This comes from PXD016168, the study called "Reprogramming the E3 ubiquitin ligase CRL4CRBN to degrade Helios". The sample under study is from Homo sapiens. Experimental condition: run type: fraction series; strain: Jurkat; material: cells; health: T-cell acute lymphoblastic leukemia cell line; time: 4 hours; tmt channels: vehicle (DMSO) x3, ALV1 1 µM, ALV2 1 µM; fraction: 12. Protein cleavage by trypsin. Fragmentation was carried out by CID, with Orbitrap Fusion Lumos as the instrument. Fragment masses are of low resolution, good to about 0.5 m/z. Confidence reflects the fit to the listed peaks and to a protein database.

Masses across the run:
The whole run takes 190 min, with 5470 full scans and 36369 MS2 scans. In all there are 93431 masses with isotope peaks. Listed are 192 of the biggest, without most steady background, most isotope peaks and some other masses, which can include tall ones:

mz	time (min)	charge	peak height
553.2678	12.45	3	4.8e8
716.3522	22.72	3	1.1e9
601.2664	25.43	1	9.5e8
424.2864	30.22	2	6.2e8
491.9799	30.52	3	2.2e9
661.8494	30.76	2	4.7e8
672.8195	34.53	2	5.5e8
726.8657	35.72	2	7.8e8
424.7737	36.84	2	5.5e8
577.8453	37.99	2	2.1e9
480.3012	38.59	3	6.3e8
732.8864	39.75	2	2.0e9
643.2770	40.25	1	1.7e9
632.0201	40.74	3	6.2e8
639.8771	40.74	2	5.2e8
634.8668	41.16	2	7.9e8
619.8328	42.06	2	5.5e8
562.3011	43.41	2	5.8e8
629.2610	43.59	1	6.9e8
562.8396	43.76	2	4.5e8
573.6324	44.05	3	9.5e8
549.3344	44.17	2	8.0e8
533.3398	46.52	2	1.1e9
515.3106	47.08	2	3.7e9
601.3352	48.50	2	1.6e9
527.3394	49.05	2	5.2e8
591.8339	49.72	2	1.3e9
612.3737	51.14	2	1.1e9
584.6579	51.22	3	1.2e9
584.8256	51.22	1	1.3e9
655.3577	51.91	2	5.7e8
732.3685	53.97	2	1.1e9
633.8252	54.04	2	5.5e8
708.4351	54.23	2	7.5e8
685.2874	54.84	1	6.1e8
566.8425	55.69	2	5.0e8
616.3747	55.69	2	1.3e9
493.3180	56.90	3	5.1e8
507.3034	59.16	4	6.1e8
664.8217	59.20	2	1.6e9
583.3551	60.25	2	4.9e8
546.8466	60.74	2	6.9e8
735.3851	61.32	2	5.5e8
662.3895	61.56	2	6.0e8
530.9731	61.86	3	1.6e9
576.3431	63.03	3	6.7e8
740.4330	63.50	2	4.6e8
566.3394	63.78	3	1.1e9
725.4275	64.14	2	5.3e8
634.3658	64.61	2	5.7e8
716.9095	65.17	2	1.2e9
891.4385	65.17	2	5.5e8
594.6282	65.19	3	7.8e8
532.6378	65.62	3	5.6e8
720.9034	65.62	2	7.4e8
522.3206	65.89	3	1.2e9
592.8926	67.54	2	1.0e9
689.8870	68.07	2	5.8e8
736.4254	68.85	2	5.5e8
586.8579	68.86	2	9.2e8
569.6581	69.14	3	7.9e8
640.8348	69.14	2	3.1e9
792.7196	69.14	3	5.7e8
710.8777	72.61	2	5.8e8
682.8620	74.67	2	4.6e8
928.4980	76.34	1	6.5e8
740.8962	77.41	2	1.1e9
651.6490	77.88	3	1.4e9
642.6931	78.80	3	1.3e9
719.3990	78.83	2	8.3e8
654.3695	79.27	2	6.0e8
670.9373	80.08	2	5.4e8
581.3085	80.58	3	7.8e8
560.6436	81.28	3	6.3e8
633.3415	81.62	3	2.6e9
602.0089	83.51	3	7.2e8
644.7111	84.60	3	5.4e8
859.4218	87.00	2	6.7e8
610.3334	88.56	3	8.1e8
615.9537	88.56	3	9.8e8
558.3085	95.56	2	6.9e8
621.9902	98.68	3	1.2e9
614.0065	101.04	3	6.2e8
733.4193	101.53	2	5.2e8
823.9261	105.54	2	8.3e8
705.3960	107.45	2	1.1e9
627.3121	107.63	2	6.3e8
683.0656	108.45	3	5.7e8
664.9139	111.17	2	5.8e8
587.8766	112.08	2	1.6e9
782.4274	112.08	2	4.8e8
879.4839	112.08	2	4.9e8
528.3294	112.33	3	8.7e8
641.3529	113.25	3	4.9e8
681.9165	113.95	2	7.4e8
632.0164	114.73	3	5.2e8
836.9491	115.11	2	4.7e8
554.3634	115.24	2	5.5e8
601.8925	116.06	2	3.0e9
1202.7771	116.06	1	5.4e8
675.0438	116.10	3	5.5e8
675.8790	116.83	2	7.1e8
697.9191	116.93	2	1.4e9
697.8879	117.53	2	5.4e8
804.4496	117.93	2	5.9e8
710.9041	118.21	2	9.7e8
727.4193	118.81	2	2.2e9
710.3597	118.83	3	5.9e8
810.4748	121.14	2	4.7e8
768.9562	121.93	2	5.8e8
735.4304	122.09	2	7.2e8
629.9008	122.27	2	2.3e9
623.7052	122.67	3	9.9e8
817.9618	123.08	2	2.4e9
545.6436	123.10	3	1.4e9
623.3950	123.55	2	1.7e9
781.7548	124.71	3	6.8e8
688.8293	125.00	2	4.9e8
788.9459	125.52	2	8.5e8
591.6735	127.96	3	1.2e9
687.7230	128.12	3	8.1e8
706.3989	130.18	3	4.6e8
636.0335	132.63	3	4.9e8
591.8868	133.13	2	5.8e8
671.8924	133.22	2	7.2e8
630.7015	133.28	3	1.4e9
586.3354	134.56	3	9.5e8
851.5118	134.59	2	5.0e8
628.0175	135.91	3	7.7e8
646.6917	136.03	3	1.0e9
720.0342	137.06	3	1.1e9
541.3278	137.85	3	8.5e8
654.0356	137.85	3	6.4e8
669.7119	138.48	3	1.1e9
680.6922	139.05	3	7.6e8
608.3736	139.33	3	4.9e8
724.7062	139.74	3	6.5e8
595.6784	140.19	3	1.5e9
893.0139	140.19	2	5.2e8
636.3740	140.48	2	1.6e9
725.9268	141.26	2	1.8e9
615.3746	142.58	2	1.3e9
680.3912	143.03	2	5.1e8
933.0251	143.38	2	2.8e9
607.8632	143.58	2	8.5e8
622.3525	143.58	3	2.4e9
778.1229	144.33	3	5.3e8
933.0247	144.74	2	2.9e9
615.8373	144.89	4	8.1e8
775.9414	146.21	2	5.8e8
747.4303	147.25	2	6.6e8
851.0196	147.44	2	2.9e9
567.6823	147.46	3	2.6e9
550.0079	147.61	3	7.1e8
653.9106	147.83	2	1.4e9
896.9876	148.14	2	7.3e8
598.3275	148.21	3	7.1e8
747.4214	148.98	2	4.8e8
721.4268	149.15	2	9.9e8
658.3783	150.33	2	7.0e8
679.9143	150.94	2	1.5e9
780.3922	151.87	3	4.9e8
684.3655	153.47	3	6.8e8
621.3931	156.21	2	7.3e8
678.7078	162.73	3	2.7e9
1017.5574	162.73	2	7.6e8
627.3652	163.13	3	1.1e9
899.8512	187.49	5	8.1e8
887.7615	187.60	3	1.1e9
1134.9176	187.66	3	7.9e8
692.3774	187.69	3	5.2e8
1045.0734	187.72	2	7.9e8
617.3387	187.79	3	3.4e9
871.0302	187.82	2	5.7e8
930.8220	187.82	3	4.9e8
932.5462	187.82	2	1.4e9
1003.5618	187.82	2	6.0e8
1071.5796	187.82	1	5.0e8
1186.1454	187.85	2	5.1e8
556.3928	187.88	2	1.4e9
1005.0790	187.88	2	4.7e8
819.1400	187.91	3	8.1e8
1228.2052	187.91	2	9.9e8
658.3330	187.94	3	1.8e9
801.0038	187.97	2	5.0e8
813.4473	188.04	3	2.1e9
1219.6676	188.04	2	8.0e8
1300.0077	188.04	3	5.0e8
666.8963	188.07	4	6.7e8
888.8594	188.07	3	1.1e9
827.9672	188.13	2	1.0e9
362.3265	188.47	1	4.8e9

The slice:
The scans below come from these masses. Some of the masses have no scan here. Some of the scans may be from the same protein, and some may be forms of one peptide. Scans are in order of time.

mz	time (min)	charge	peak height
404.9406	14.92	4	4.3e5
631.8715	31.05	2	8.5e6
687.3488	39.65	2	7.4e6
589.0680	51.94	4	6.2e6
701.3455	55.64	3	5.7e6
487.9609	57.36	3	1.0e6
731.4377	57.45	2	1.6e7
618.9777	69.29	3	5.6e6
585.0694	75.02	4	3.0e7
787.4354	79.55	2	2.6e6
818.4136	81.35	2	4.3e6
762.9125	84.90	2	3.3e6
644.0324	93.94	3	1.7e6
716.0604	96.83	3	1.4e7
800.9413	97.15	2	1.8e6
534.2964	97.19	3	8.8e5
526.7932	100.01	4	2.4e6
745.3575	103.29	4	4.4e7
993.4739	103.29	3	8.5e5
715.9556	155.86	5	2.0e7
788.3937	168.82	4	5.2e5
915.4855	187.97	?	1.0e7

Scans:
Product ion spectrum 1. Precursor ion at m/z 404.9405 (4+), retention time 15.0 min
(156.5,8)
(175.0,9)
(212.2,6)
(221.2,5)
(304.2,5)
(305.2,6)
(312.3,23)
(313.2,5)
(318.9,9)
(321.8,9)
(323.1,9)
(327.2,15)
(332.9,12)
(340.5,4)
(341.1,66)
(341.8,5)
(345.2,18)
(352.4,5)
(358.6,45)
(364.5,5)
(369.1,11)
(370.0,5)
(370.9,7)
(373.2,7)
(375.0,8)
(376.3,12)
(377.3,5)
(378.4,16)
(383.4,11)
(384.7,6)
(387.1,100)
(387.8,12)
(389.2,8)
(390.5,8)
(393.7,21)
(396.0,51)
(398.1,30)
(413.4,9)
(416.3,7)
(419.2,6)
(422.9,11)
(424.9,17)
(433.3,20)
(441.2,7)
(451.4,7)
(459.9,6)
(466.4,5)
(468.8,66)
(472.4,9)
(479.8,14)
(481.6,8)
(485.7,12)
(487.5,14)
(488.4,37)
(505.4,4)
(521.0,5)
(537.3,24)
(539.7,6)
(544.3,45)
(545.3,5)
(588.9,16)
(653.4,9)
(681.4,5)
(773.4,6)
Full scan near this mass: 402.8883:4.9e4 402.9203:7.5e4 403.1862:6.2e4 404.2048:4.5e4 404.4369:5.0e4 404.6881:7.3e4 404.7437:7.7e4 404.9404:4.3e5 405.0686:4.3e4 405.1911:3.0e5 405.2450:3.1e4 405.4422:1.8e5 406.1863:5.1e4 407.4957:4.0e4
Plausible peptides:
#1 (+229.16)-DAQHYGGW(+31.99)EHR (confidence 90%)
Identified fragments: y1 = 175.0; y2 = 312.3; b4^2 = 341.1; b1 = 345.2; y5^2 or y8^3 = 358.6; y6^2 = 387.1; b2 = 416.3; b5^2 = 422.9; y3 = 441.2; b6^2 = 451.4; y7^2 = 468.8; b7^2 = 479.8; y8^2 = 537.3; b3 = 544.3; b3 iso1 = 545.3; b8^2 = 588.9; b9^2 or a4 = 653.4; b4 = 681.4; y6 = 773.4

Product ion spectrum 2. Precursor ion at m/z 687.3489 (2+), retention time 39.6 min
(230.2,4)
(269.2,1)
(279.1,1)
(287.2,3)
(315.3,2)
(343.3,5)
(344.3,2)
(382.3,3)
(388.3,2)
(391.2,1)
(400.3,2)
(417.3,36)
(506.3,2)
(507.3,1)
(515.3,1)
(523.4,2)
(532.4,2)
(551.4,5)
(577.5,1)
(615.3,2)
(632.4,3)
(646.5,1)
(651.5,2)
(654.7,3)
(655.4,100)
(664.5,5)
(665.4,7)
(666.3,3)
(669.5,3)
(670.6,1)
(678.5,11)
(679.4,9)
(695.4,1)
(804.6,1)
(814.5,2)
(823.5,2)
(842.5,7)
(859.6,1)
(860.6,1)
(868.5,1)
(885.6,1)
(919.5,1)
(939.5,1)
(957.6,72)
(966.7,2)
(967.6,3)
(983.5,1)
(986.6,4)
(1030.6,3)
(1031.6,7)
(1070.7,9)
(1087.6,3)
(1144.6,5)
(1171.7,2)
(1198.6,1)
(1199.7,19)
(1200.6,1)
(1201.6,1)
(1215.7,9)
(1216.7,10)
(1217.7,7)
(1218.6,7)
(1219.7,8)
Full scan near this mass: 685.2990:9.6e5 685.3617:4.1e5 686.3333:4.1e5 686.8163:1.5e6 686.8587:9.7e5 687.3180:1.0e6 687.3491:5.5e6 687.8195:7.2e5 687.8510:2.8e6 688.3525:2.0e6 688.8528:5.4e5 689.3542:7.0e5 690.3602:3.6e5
Plausible peptides:
#1 (+229.16)-GTYQYDLER (confidence 99%)
Identified fragments: b2 = 388.3; y3 = 417.3; b3 = 551.4; a4 = 651.5; parent-H2O^2 = 678.5; y6 = 823.5; b5 = 842.5; b6 = 957.6; y7 = 986.6; b7 = 1070.7; y8 = 1087.6; a8 = 1171.7; b8 = 1199.7; b8 iso1 = 1200.6

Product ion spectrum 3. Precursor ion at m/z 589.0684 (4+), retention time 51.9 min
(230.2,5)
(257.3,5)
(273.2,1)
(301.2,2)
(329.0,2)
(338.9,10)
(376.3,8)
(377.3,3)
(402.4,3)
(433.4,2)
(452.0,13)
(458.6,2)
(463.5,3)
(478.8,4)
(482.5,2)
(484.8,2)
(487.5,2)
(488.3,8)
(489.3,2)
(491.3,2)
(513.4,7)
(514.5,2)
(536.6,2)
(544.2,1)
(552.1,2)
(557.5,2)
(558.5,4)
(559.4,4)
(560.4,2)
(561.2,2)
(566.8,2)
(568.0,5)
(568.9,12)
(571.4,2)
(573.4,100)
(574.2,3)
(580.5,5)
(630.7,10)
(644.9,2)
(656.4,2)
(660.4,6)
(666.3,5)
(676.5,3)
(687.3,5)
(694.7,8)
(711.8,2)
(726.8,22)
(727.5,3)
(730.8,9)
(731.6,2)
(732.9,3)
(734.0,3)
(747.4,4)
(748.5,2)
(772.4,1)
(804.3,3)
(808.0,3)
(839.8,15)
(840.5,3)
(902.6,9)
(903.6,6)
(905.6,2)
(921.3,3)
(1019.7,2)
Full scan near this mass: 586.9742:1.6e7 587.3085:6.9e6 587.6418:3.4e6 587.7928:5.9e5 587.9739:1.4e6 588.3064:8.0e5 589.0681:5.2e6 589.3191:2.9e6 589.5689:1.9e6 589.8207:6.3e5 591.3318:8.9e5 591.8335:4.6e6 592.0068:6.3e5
Plausible peptides:
#1 (+229.16)-EEVC(+57.02)M(+15.99)SLK(+229.16)PEYHK(+229.16) (confidence 99%)
Identified fragments: y2^2 = 257.3; y3^2 = 338.9; y1 = 376.3; y1 iso1 = 377.3; y5^2 = 452.0; b2 = 488.3; b2 iso1 = 489.3; y2 = 513.4; y2 iso1 = 514.5; a3 = 559.4; y6^2 = 630.7; y3 = 676.5; b8^2 = 726.8; y8^2 = 730.8; b4 = 747.4; b4 iso1 = 748.5; b10^2 = 839.8; y5 = 902.6; y5 iso1 = 903.6

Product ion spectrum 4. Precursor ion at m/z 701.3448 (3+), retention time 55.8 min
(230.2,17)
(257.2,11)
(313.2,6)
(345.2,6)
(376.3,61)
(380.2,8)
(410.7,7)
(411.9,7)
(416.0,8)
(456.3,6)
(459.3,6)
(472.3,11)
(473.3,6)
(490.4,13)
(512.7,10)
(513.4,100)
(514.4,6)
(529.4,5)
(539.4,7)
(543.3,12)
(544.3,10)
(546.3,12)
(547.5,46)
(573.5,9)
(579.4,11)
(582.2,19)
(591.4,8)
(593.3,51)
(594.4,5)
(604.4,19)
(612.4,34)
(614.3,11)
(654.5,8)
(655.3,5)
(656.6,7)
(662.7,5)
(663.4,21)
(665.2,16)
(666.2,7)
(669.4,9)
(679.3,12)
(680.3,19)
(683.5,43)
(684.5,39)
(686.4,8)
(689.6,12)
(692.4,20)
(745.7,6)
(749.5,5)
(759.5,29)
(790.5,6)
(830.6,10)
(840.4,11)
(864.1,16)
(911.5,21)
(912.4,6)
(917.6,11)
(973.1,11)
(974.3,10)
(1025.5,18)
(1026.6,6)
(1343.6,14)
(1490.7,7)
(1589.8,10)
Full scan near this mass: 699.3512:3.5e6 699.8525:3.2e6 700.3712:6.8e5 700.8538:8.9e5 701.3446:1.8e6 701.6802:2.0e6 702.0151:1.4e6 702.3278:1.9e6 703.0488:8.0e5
Plausible peptides:
#1 (+229.16)-DAYTC(+57.02)ANC(+57.02)SAFVHK(+229.16) (confidence 99%)
Identified fragments: y2^2 = 257.2; b1 = 345.2; y1 = 376.3; y4^2 = 380.2; b6^2 = 456.3; y6^2 = 459.3; y2 = 513.4; y2 iso1 = 514.4; y7^2 = 539.4; b3 = 579.4; b8^2 = 593.3; y3 = 612.4; b10-H2O^2 or b4-NH3 = 663.4; b4 = 680.3; y4 = 759.5; y5 = 830.6; b5 = 840.4; b13^2 = 864.1; b6 = 911.5; b6 iso1 = 912.4; y6 = 917.6; b7 = 1025.5; b7 iso1 = 1026.6; b10 = 1343.6; b11 = 1490.7; b12 = 1589.8

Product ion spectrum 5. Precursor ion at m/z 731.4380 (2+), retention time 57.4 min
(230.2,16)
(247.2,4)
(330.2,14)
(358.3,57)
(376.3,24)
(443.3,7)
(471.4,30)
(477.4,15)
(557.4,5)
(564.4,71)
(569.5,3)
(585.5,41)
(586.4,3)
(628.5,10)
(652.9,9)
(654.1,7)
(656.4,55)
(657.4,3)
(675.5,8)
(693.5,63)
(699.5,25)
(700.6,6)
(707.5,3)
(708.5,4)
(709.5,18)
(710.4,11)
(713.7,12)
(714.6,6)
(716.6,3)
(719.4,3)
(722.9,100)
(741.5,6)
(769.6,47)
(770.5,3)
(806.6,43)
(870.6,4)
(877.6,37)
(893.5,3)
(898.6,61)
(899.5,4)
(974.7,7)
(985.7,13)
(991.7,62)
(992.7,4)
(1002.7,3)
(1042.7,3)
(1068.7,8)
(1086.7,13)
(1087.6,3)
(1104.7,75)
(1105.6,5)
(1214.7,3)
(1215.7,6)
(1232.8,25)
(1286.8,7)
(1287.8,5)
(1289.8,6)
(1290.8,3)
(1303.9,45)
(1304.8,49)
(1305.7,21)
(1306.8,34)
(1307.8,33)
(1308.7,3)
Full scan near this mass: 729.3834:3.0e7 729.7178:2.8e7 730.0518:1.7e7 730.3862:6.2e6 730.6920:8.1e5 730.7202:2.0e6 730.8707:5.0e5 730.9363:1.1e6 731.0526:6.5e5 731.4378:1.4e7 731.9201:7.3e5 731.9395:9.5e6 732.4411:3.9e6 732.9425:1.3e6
Plausible peptides:
#1 (+229.16)-QLNAIESTK(+229.16) (confidence 99%)
Identified fragments: a1 = 330.2; b1 = 358.3; y1 = 376.3; a2 = 443.3; b2 = 471.4; y2 = 477.4; a3 = 557.4; y3 = 564.4; b3 = 585.5; b3 iso1 = 586.4; a4 = 628.5; b4 = 656.4; b4 iso1 = 657.4; y4-H2O = 675.5; y4 = 693.5; parent-H2O^2 = 722.9; a5 = 741.5; b5 = 769.6; b5 iso1 = 770.5; y5 = 806.6; a6 = 870.6; y6 = 877.6; b6 = 898.6; b6 iso1 = 899.5; y7-NH3 = 974.7; b7 = 985.7; y7 = 991.7; y7 iso1 = 992.7; b8-H2O = 1068.7; b8 = 1086.7; b8 iso1 = 1087.6; y8 = 1104.7; y8 iso1 = 1105.6

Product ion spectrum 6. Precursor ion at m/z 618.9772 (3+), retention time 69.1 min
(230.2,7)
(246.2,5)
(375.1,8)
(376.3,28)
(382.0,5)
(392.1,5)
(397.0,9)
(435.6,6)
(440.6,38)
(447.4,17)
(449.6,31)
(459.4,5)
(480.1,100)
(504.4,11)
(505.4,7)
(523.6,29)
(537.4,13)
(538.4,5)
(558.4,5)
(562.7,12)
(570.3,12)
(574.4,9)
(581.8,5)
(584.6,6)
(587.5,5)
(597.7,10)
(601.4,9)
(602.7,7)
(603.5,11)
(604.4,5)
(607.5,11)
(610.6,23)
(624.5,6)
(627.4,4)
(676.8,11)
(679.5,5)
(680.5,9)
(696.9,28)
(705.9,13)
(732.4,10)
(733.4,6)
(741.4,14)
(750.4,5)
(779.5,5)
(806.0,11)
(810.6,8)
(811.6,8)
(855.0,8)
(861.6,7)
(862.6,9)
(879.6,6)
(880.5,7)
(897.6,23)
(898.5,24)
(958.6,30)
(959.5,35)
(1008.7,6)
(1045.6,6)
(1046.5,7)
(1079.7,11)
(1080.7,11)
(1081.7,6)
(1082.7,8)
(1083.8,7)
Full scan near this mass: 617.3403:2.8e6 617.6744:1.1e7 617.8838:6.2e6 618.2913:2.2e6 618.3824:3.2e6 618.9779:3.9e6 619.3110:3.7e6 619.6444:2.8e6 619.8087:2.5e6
Plausible peptides:
#1 (+229.16)-HGISWSPEEVEEAR (confidence 95%)
Identified fragments: y2 = 246.2; b6^2 = 449.6; y8^2 = 480.1; y4 = 504.4; y9^2 = 523.6; b3 = 537.4; b3 iso1 = 538.4; b8^2 = 562.7; y5 = 603.5; y5 iso1 = 604.4; y10-H2O^2 = 607.5; b4 = 624.5; b10^2 = 676.8; y6 = 732.4; y6 iso1 = 733.4; b5 = 810.6; y7 = 861.6; b6-H2O = 879.6; b6 = 897.6; y8 = 958.6; y9 = 1045.6

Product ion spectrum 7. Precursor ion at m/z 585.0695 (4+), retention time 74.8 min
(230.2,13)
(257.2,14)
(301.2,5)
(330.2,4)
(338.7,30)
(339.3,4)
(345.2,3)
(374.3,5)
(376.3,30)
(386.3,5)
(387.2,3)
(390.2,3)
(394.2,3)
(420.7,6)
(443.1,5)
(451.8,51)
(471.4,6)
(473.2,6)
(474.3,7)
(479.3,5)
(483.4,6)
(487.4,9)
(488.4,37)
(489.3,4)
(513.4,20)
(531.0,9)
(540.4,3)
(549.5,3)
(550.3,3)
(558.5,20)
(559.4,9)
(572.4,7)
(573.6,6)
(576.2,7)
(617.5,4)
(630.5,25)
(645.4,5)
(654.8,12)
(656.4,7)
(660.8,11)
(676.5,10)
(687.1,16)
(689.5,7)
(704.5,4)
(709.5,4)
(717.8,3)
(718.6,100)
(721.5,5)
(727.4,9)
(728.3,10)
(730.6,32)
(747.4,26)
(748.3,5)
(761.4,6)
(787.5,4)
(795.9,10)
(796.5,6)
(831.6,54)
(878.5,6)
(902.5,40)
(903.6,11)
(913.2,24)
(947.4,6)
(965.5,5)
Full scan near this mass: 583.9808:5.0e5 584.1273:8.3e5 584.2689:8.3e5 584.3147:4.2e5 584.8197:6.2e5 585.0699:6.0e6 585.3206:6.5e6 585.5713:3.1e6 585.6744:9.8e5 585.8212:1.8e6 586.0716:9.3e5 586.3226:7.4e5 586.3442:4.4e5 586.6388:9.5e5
Against scan 3, the neutral mass is about 16.00 Da lighter. The peaks in common include scan 3's y2, y2^2, y3, y3^2, y5, y5^2, y6^2 and y8^2. Moved by the same mass, divided by the ion's charge: scan 3's b8^2 to 718.6, b10^2 to 831.6.
Plausible peptides:
#1 (+229.16)-EEVC(+57.02)MSLK(+229.16)PEYHK(+229.16) (confidence 99%)
Identified fragments: y2^2 = 257.2; y3^2 = 338.7; y1 = 376.3; y5^2 = 451.8; y8^3 = 487.4; b2 = 488.4; b2 iso1 = 489.3; y2 = 513.4; b7-H2O^2 or y9^3 = 531.0; y6^2 = 630.5; y3 = 676.5; y7^2 = 687.1; b8^2 = 718.6; y8^2 = 730.6; b4 = 747.4; b4 iso1 = 748.3; y9^2 = 795.9; b10^2 = 831.6; b5 = 878.5; y5 = 902.5; y5 iso1 = 903.6; b11^2 = 913.2; b6-H2O = 947.4; b6 = 965.5

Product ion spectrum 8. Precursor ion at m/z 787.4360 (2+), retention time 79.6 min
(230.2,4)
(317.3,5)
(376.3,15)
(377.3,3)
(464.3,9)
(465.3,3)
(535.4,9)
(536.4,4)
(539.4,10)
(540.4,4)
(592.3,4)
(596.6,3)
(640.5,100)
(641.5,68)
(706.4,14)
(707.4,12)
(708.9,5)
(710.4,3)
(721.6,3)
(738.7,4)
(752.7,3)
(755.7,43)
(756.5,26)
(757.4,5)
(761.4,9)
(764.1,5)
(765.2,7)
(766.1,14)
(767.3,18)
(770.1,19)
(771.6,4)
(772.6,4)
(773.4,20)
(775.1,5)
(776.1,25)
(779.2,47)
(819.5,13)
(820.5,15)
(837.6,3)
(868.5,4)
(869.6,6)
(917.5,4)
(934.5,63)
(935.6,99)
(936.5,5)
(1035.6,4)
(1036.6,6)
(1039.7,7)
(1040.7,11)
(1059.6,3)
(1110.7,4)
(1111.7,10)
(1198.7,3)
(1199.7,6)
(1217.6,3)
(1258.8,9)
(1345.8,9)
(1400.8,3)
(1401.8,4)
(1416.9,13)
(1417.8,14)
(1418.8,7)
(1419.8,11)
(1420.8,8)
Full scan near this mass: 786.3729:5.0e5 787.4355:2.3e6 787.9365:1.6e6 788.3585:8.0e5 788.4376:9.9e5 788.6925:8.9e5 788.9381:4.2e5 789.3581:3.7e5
Plausible peptides:
#1 (+229.16)-SFAGNLN(+0.98)TYK(+229.16) (confidence 99%)
Identified fragments: b1 = 317.3; y1 = 376.3; y1 iso1 = 377.3; b2 = 464.3; b2 iso1 = 465.3; b3 = 535.4; b3 iso1 = 536.4; y2 = 539.4; y2 iso1 = 540.4; b4 = 592.3; y3 = 640.5; b5 = 706.4; y4 = 755.7; y4 iso1 = 756.5; b6 = 819.5; y5 = 868.5; b7-NH3 = 917.5; b7 = 934.5; b8 = 1035.6; y7 = 1039.7; y8 = 1110.7; b9 = 1198.7

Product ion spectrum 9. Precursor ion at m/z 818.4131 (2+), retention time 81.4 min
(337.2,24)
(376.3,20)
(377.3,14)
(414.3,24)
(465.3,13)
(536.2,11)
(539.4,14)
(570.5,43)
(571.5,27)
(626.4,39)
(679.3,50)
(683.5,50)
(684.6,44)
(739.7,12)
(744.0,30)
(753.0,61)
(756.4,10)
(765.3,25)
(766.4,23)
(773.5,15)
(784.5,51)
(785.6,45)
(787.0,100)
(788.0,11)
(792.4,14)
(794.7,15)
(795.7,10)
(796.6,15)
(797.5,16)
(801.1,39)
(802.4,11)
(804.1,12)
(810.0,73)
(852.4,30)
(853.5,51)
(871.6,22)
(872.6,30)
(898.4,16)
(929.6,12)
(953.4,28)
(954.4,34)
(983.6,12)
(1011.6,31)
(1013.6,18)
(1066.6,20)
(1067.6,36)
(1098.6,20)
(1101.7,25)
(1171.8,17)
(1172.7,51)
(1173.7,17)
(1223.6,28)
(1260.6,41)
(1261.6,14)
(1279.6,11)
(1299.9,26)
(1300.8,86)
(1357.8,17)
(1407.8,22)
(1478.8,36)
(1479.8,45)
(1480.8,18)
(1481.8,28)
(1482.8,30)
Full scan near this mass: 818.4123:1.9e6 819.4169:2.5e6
Plausible peptides:
#1 (+229.16)-AIGVLTSGGDAQGM(+15.99)N (confidence 99%)
Identified fragments: y3 = 337.2; b2 = 414.3; y4 = 465.3; y5 = 536.2; b4 = 570.5; b5 = 683.5; y8 = 765.3; b6 = 784.5; y9 = 852.4; b7 = 871.6; y10 = 953.4; y11 = 1066.6; b11 = 1171.8; b12 = 1299.9

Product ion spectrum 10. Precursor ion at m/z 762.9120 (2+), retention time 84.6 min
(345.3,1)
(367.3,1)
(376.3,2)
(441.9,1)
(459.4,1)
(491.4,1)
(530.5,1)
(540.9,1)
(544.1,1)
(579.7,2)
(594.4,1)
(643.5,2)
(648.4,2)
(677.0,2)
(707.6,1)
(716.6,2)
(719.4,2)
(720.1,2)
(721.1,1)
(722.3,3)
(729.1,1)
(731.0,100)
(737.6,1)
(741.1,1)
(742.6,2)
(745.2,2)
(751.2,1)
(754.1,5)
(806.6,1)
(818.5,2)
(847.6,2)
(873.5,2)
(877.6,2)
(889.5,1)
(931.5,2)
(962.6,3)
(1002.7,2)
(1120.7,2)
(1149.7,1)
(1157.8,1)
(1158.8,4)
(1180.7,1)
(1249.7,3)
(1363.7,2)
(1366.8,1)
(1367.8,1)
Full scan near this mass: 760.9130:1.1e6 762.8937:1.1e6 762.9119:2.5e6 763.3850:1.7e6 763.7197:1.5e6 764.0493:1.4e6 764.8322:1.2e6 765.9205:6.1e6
Plausible peptides:
#1 (+229.16)-DMNEVLAM(+15.99)K(+229.16) (confidence 90%)
Identified fragments: y3 = 594.4; b4 = 719.4; parent-H2O^2 = 754.1; b5 = 818.5; b6 = 931.5; b8 = 1149.7

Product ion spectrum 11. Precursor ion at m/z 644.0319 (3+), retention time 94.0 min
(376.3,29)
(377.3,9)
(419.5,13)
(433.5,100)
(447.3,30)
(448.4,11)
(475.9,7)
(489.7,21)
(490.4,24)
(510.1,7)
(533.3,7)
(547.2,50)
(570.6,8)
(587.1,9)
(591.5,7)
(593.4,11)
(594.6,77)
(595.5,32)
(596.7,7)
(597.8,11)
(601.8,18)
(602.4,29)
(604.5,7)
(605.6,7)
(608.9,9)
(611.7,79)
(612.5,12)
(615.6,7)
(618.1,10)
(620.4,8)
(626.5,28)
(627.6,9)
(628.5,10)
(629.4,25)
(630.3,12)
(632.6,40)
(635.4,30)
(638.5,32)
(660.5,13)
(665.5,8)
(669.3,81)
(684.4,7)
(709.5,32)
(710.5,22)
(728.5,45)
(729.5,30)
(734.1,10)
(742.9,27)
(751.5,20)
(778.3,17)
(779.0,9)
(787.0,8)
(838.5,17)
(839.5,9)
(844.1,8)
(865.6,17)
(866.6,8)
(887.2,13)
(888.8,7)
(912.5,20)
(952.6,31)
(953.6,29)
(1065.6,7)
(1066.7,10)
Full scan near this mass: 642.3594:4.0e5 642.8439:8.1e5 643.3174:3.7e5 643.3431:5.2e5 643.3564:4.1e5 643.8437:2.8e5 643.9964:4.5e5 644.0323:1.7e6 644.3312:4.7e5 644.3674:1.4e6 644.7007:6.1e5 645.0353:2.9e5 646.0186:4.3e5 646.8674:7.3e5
Plausible peptides:
#1 (+229.16)-GLQTVHINEN(+0.98)FAK(+229.16) (confidence 98%)
Identified fragments: y1 = 376.3; y1 iso1 = 377.3; b6^2 = 433.5; y2 = 447.3; y2 iso1 = 448.4; y7^2 = 533.3; b8^2 = 547.2; y3 = 594.6; y3 iso1 = 595.5; b9^2 = 611.7; b4 = 629.4; b4 iso1 = 630.3; b10^2 = 669.3; y4 = 709.5; b5 = 728.5; b12^2 = 778.3; y5 = 838.5; y5 iso1 = 839.5; b6 = 865.6; b6 iso1 = 866.6; y6 = 952.6; y7 = 1065.6

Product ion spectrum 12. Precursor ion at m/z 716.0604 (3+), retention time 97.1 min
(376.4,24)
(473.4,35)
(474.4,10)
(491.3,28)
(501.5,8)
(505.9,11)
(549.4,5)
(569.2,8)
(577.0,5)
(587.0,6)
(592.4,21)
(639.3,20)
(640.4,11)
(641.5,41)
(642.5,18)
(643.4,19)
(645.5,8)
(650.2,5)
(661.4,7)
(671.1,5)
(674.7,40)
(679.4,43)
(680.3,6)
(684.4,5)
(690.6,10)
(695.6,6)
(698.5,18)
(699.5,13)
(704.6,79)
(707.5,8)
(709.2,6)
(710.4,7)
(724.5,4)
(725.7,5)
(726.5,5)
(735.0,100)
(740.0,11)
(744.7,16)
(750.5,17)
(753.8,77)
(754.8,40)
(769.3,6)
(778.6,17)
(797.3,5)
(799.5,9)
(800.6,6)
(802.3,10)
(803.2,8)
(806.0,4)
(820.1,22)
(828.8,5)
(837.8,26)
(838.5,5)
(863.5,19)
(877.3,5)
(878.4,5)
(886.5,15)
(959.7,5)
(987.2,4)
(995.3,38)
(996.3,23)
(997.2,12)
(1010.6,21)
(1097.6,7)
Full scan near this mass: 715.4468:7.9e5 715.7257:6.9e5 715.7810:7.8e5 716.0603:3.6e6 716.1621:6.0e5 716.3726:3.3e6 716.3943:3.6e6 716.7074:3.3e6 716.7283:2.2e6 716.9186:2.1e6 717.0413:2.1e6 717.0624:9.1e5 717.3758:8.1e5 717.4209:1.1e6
Plausible peptides: unidentified

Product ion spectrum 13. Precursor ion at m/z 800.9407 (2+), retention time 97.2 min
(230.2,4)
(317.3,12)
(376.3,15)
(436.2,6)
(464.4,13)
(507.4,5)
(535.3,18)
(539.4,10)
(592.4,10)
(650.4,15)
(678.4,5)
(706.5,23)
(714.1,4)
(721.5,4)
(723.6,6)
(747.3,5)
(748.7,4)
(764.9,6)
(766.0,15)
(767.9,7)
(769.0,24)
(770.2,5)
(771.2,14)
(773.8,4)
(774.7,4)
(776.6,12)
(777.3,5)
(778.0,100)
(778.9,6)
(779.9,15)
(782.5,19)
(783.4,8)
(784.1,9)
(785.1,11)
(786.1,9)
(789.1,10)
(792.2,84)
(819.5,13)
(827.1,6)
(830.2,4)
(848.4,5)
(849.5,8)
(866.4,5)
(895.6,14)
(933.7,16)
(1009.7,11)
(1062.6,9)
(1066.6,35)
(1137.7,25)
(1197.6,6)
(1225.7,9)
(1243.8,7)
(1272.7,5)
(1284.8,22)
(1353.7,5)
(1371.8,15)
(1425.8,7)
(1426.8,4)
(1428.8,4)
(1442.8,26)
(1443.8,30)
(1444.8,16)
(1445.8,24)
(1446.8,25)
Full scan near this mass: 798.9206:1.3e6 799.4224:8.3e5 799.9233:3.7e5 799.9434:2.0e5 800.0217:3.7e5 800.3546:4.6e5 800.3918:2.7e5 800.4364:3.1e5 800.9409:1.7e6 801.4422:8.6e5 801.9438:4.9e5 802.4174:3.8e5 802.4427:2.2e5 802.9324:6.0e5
Against scan 8, this peptide measures about 27.01 Da heavier. Recurring here: scan 8's b1, b2, b3, b4, b5, b6, y1 and y2. Shifted by that mass: scan 8's b8 to 1062.6, b9 to 1225.7, y4 to 782.5, y5 to 895.6, y7 to 1066.6.
Plausible peptides:
#1 (+229.16)-SFAGNLNT(+27.99)YK(+229.16) (confidence 90%)
Identified fragments: b1 = 317.3; y1 = 376.3; a2 = 436.2; b2 = 464.4; a3 = 507.4; b3 = 535.3; y2 = 539.4; b4 = 592.4; y3-H2O = 650.4; a5 = 678.4; b5 = 706.5; y4 = 782.5; y4 iso1 = 783.4; parent-H2O^2 = 792.2; b6 = 819.5; y5 = 895.6; b7 = 933.7; y6 = 1009.7; b8 = 1062.6; y7 = 1066.6; y8 = 1137.7; a9 = 1197.6; b9 = 1225.7; y9 = 1284.8

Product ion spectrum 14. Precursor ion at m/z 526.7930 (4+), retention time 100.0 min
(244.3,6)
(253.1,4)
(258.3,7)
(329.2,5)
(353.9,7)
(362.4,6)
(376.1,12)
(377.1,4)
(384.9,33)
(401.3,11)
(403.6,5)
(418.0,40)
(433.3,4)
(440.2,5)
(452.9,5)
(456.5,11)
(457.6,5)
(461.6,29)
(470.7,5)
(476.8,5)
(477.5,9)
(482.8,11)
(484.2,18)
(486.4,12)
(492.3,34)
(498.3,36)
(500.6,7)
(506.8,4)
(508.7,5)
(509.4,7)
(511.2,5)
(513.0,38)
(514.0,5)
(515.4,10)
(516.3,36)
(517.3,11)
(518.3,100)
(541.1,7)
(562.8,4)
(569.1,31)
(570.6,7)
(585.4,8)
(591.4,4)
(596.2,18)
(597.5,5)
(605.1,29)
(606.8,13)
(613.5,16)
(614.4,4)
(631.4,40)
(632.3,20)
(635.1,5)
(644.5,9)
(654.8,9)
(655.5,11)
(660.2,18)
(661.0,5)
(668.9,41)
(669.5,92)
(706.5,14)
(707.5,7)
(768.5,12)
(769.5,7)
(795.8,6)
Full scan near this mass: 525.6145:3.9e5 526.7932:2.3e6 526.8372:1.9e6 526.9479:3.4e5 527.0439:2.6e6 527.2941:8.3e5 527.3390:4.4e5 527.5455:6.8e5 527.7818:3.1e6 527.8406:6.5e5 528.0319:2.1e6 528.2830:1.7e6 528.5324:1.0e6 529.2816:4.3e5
Plausible peptides:
#1 (+229.16)-REPWLLPSQHN(+0.98)DIIR (confidence 95%)
Identified fragments: y6^2 = 384.9; y3 = 401.3; b5^2 = 456.5; y8^2 = 492.3; b6^2 = 513.0; b2 = 515.4; y4 = 516.3; y4 iso1 = 517.3; y10^2 = 597.5; b8^2 = 605.1; y5 = 631.4; y5 iso1 = 632.3; b9^2 = 668.9; y6 = 768.5; y6 iso1 = 769.5

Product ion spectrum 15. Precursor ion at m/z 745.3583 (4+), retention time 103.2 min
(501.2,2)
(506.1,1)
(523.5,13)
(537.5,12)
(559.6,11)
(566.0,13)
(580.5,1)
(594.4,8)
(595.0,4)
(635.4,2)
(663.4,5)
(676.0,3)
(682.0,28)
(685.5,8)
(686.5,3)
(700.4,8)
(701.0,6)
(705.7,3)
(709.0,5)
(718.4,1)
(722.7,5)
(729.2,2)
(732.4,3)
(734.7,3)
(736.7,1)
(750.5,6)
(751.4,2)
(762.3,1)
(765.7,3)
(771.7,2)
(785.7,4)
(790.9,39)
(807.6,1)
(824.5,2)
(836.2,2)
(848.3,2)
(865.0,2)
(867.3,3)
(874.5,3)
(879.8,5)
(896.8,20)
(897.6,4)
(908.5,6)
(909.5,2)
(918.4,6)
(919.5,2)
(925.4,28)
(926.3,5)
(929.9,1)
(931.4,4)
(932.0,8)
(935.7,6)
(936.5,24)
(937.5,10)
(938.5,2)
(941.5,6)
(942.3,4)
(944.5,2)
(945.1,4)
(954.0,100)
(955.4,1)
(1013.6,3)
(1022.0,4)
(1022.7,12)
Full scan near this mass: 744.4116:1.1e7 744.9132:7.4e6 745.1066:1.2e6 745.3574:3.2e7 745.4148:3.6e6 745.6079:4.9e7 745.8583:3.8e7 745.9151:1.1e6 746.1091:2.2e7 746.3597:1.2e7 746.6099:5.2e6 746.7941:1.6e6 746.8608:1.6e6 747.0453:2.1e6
Plausible peptides:
#1 (+229.16)-ESGC(+57.02)SWHGGPDGLYEYLRPSGTPAR (confidence 99%)
Identified fragments: y5 = 501.2; b7^2 = 537.5; y10^2 = 559.6; b8^2 or y15^3 = 566.0; b9^2 = 594.4; b4 = 663.4; y19^3 = 682.0; y7 = 685.5; y7 iso1 = 686.5; b11^2 = 700.4; b5-H2O = 732.4; b5 = 750.5; b5 iso1 = 751.4; y14^2 = 790.9; y16^2 = 896.8; y17^2 = 925.4; b6 = 936.5; b6 iso1 = 937.5

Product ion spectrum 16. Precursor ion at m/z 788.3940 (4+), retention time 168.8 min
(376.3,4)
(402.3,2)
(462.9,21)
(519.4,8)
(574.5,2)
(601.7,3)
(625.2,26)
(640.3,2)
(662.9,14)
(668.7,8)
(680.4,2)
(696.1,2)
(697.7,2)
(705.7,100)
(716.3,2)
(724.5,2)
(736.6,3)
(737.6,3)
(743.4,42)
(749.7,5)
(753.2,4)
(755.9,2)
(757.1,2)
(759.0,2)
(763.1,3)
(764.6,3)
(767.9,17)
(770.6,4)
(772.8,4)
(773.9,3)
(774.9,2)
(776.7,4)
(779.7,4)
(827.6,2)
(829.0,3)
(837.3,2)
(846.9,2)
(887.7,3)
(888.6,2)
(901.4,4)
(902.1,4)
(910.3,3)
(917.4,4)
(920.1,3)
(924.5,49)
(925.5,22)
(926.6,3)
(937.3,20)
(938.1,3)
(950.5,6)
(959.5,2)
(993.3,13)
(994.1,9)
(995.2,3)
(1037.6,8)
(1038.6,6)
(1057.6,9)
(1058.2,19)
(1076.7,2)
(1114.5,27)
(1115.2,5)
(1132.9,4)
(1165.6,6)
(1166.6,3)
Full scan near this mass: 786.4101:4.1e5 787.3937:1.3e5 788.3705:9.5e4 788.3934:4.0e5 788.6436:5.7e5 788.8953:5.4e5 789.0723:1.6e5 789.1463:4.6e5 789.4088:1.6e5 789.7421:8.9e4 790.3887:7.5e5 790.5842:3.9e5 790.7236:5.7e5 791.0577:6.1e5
Plausible peptides:
#1 (+229.16)-DQHDTFFLRDPAEALQLPM(+15.99)DYVQR (confidence 99%)
Identified fragments: y3 = 402.3; y7^2 = 462.9; y8^2 = 519.4; b14^3 = 625.2; b15^3 = 662.9; y5 = 680.4; b16^3 = 705.7; b17^3 = 743.4; y6 = 827.6; y7 = 924.5; y7 iso1 = 925.5; b14^2 = 937.3; y8 = 1037.6; y8 iso1 = 1038.6; b16^2 = 1057.6; b17^2 = 1114.5; y9 = 1165.6; y9 iso1 = 1166.6

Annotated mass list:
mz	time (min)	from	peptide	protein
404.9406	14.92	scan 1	(+229.16)-DAQHYGGW(+31.99)EHR	GANAB
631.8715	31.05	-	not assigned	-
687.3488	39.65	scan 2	(+229.16)-GTYQYDLER	AKAP13
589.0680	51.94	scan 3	(+229.16)-EEVC(+57.02)M(+15.99)SLK(+229.16)PEYHK(+229.16)	PHF3
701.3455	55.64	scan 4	(+229.16)-DAYTC(+57.02)ANC(+57.02)SAFVHK(+229.16)	AKAP13
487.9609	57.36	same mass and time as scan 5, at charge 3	(+229.16)-QLNAIESTK(+229.16)	PHF3
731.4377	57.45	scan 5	(+229.16)-QLNAIESTK(+229.16)	PHF3
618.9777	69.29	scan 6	(+229.16)-HGISWSPEEVEEAR	ZHX2
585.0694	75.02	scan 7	(+229.16)-EEVC(+57.02)MSLK(+229.16)PEYHK(+229.16)	PHF3
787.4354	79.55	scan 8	(+229.16)-SFAGNLN(+0.98)TYK(+229.16)	PFKP
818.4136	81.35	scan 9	(+229.16)-AIGVLTSGGDAQGM(+15.99)N	PFKP (or a close relative)
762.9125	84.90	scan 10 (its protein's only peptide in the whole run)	(+229.16)-DMNEVLAM(+15.99)K(+229.16)	ANKMY2 (rests on one peptide)
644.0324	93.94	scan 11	(+229.16)-GLQTVHINEN(+0.98)FAK(+229.16)	SNW1
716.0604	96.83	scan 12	not assigned	-
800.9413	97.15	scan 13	(+229.16)-SFAGNLNT(+27.99)YK(+229.16)	PFKP
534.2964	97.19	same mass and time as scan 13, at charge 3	(+229.16)-SFAGNLNT(+27.99)YK(+229.16)	PFKP
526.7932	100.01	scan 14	(+229.16)-REPWLLPSQHN(+0.98)DIIR	GANAB
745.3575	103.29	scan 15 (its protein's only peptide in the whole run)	(+229.16)-ESGC(+57.02)SWHGGPDGLYEYLRPSGTPAR	ALDH16A1 (rests on one peptide)
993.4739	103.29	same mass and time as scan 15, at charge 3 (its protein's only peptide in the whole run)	(+229.16)-ESGC(+57.02)SWHGGPDGLYEYLRPSGTPAR	ALDH16A1 (rests on one peptide)
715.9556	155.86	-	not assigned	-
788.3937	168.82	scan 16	(+229.16)-DQHDTFFLRDPAEALQLPM(+15.99)DYVQR	FARSA
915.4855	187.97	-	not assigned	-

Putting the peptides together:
- Scans 1 and 14: 2 peptides of Neutral alpha-glucosidase AB (GANAB, Q14697). These scans cover residues 559-569 and 684-698 of its 944 residues.
- Scans 2 and 4: 2 peptides of A-kinase anchor protein 13 (AKAP13, Q12802). These scans cover residues 1816-1829 and 2645-2653 of its 2813 residues.
- Scans 3, 5 and 7: 2 peptides of PHD finger protein 3 (PHF3, Q92576). These scans cover residues 183-195 and 450-458 of its 2039 residues.
- Scans 8, 9 and 13: 2 peptides of ATP-dependent 6-phosphofructokinase, platelet type (PFKP, Q01813). These scans cover residues 26-40 and 386-395 of its 784 residues. 1 of the peptides could also come from a close relative.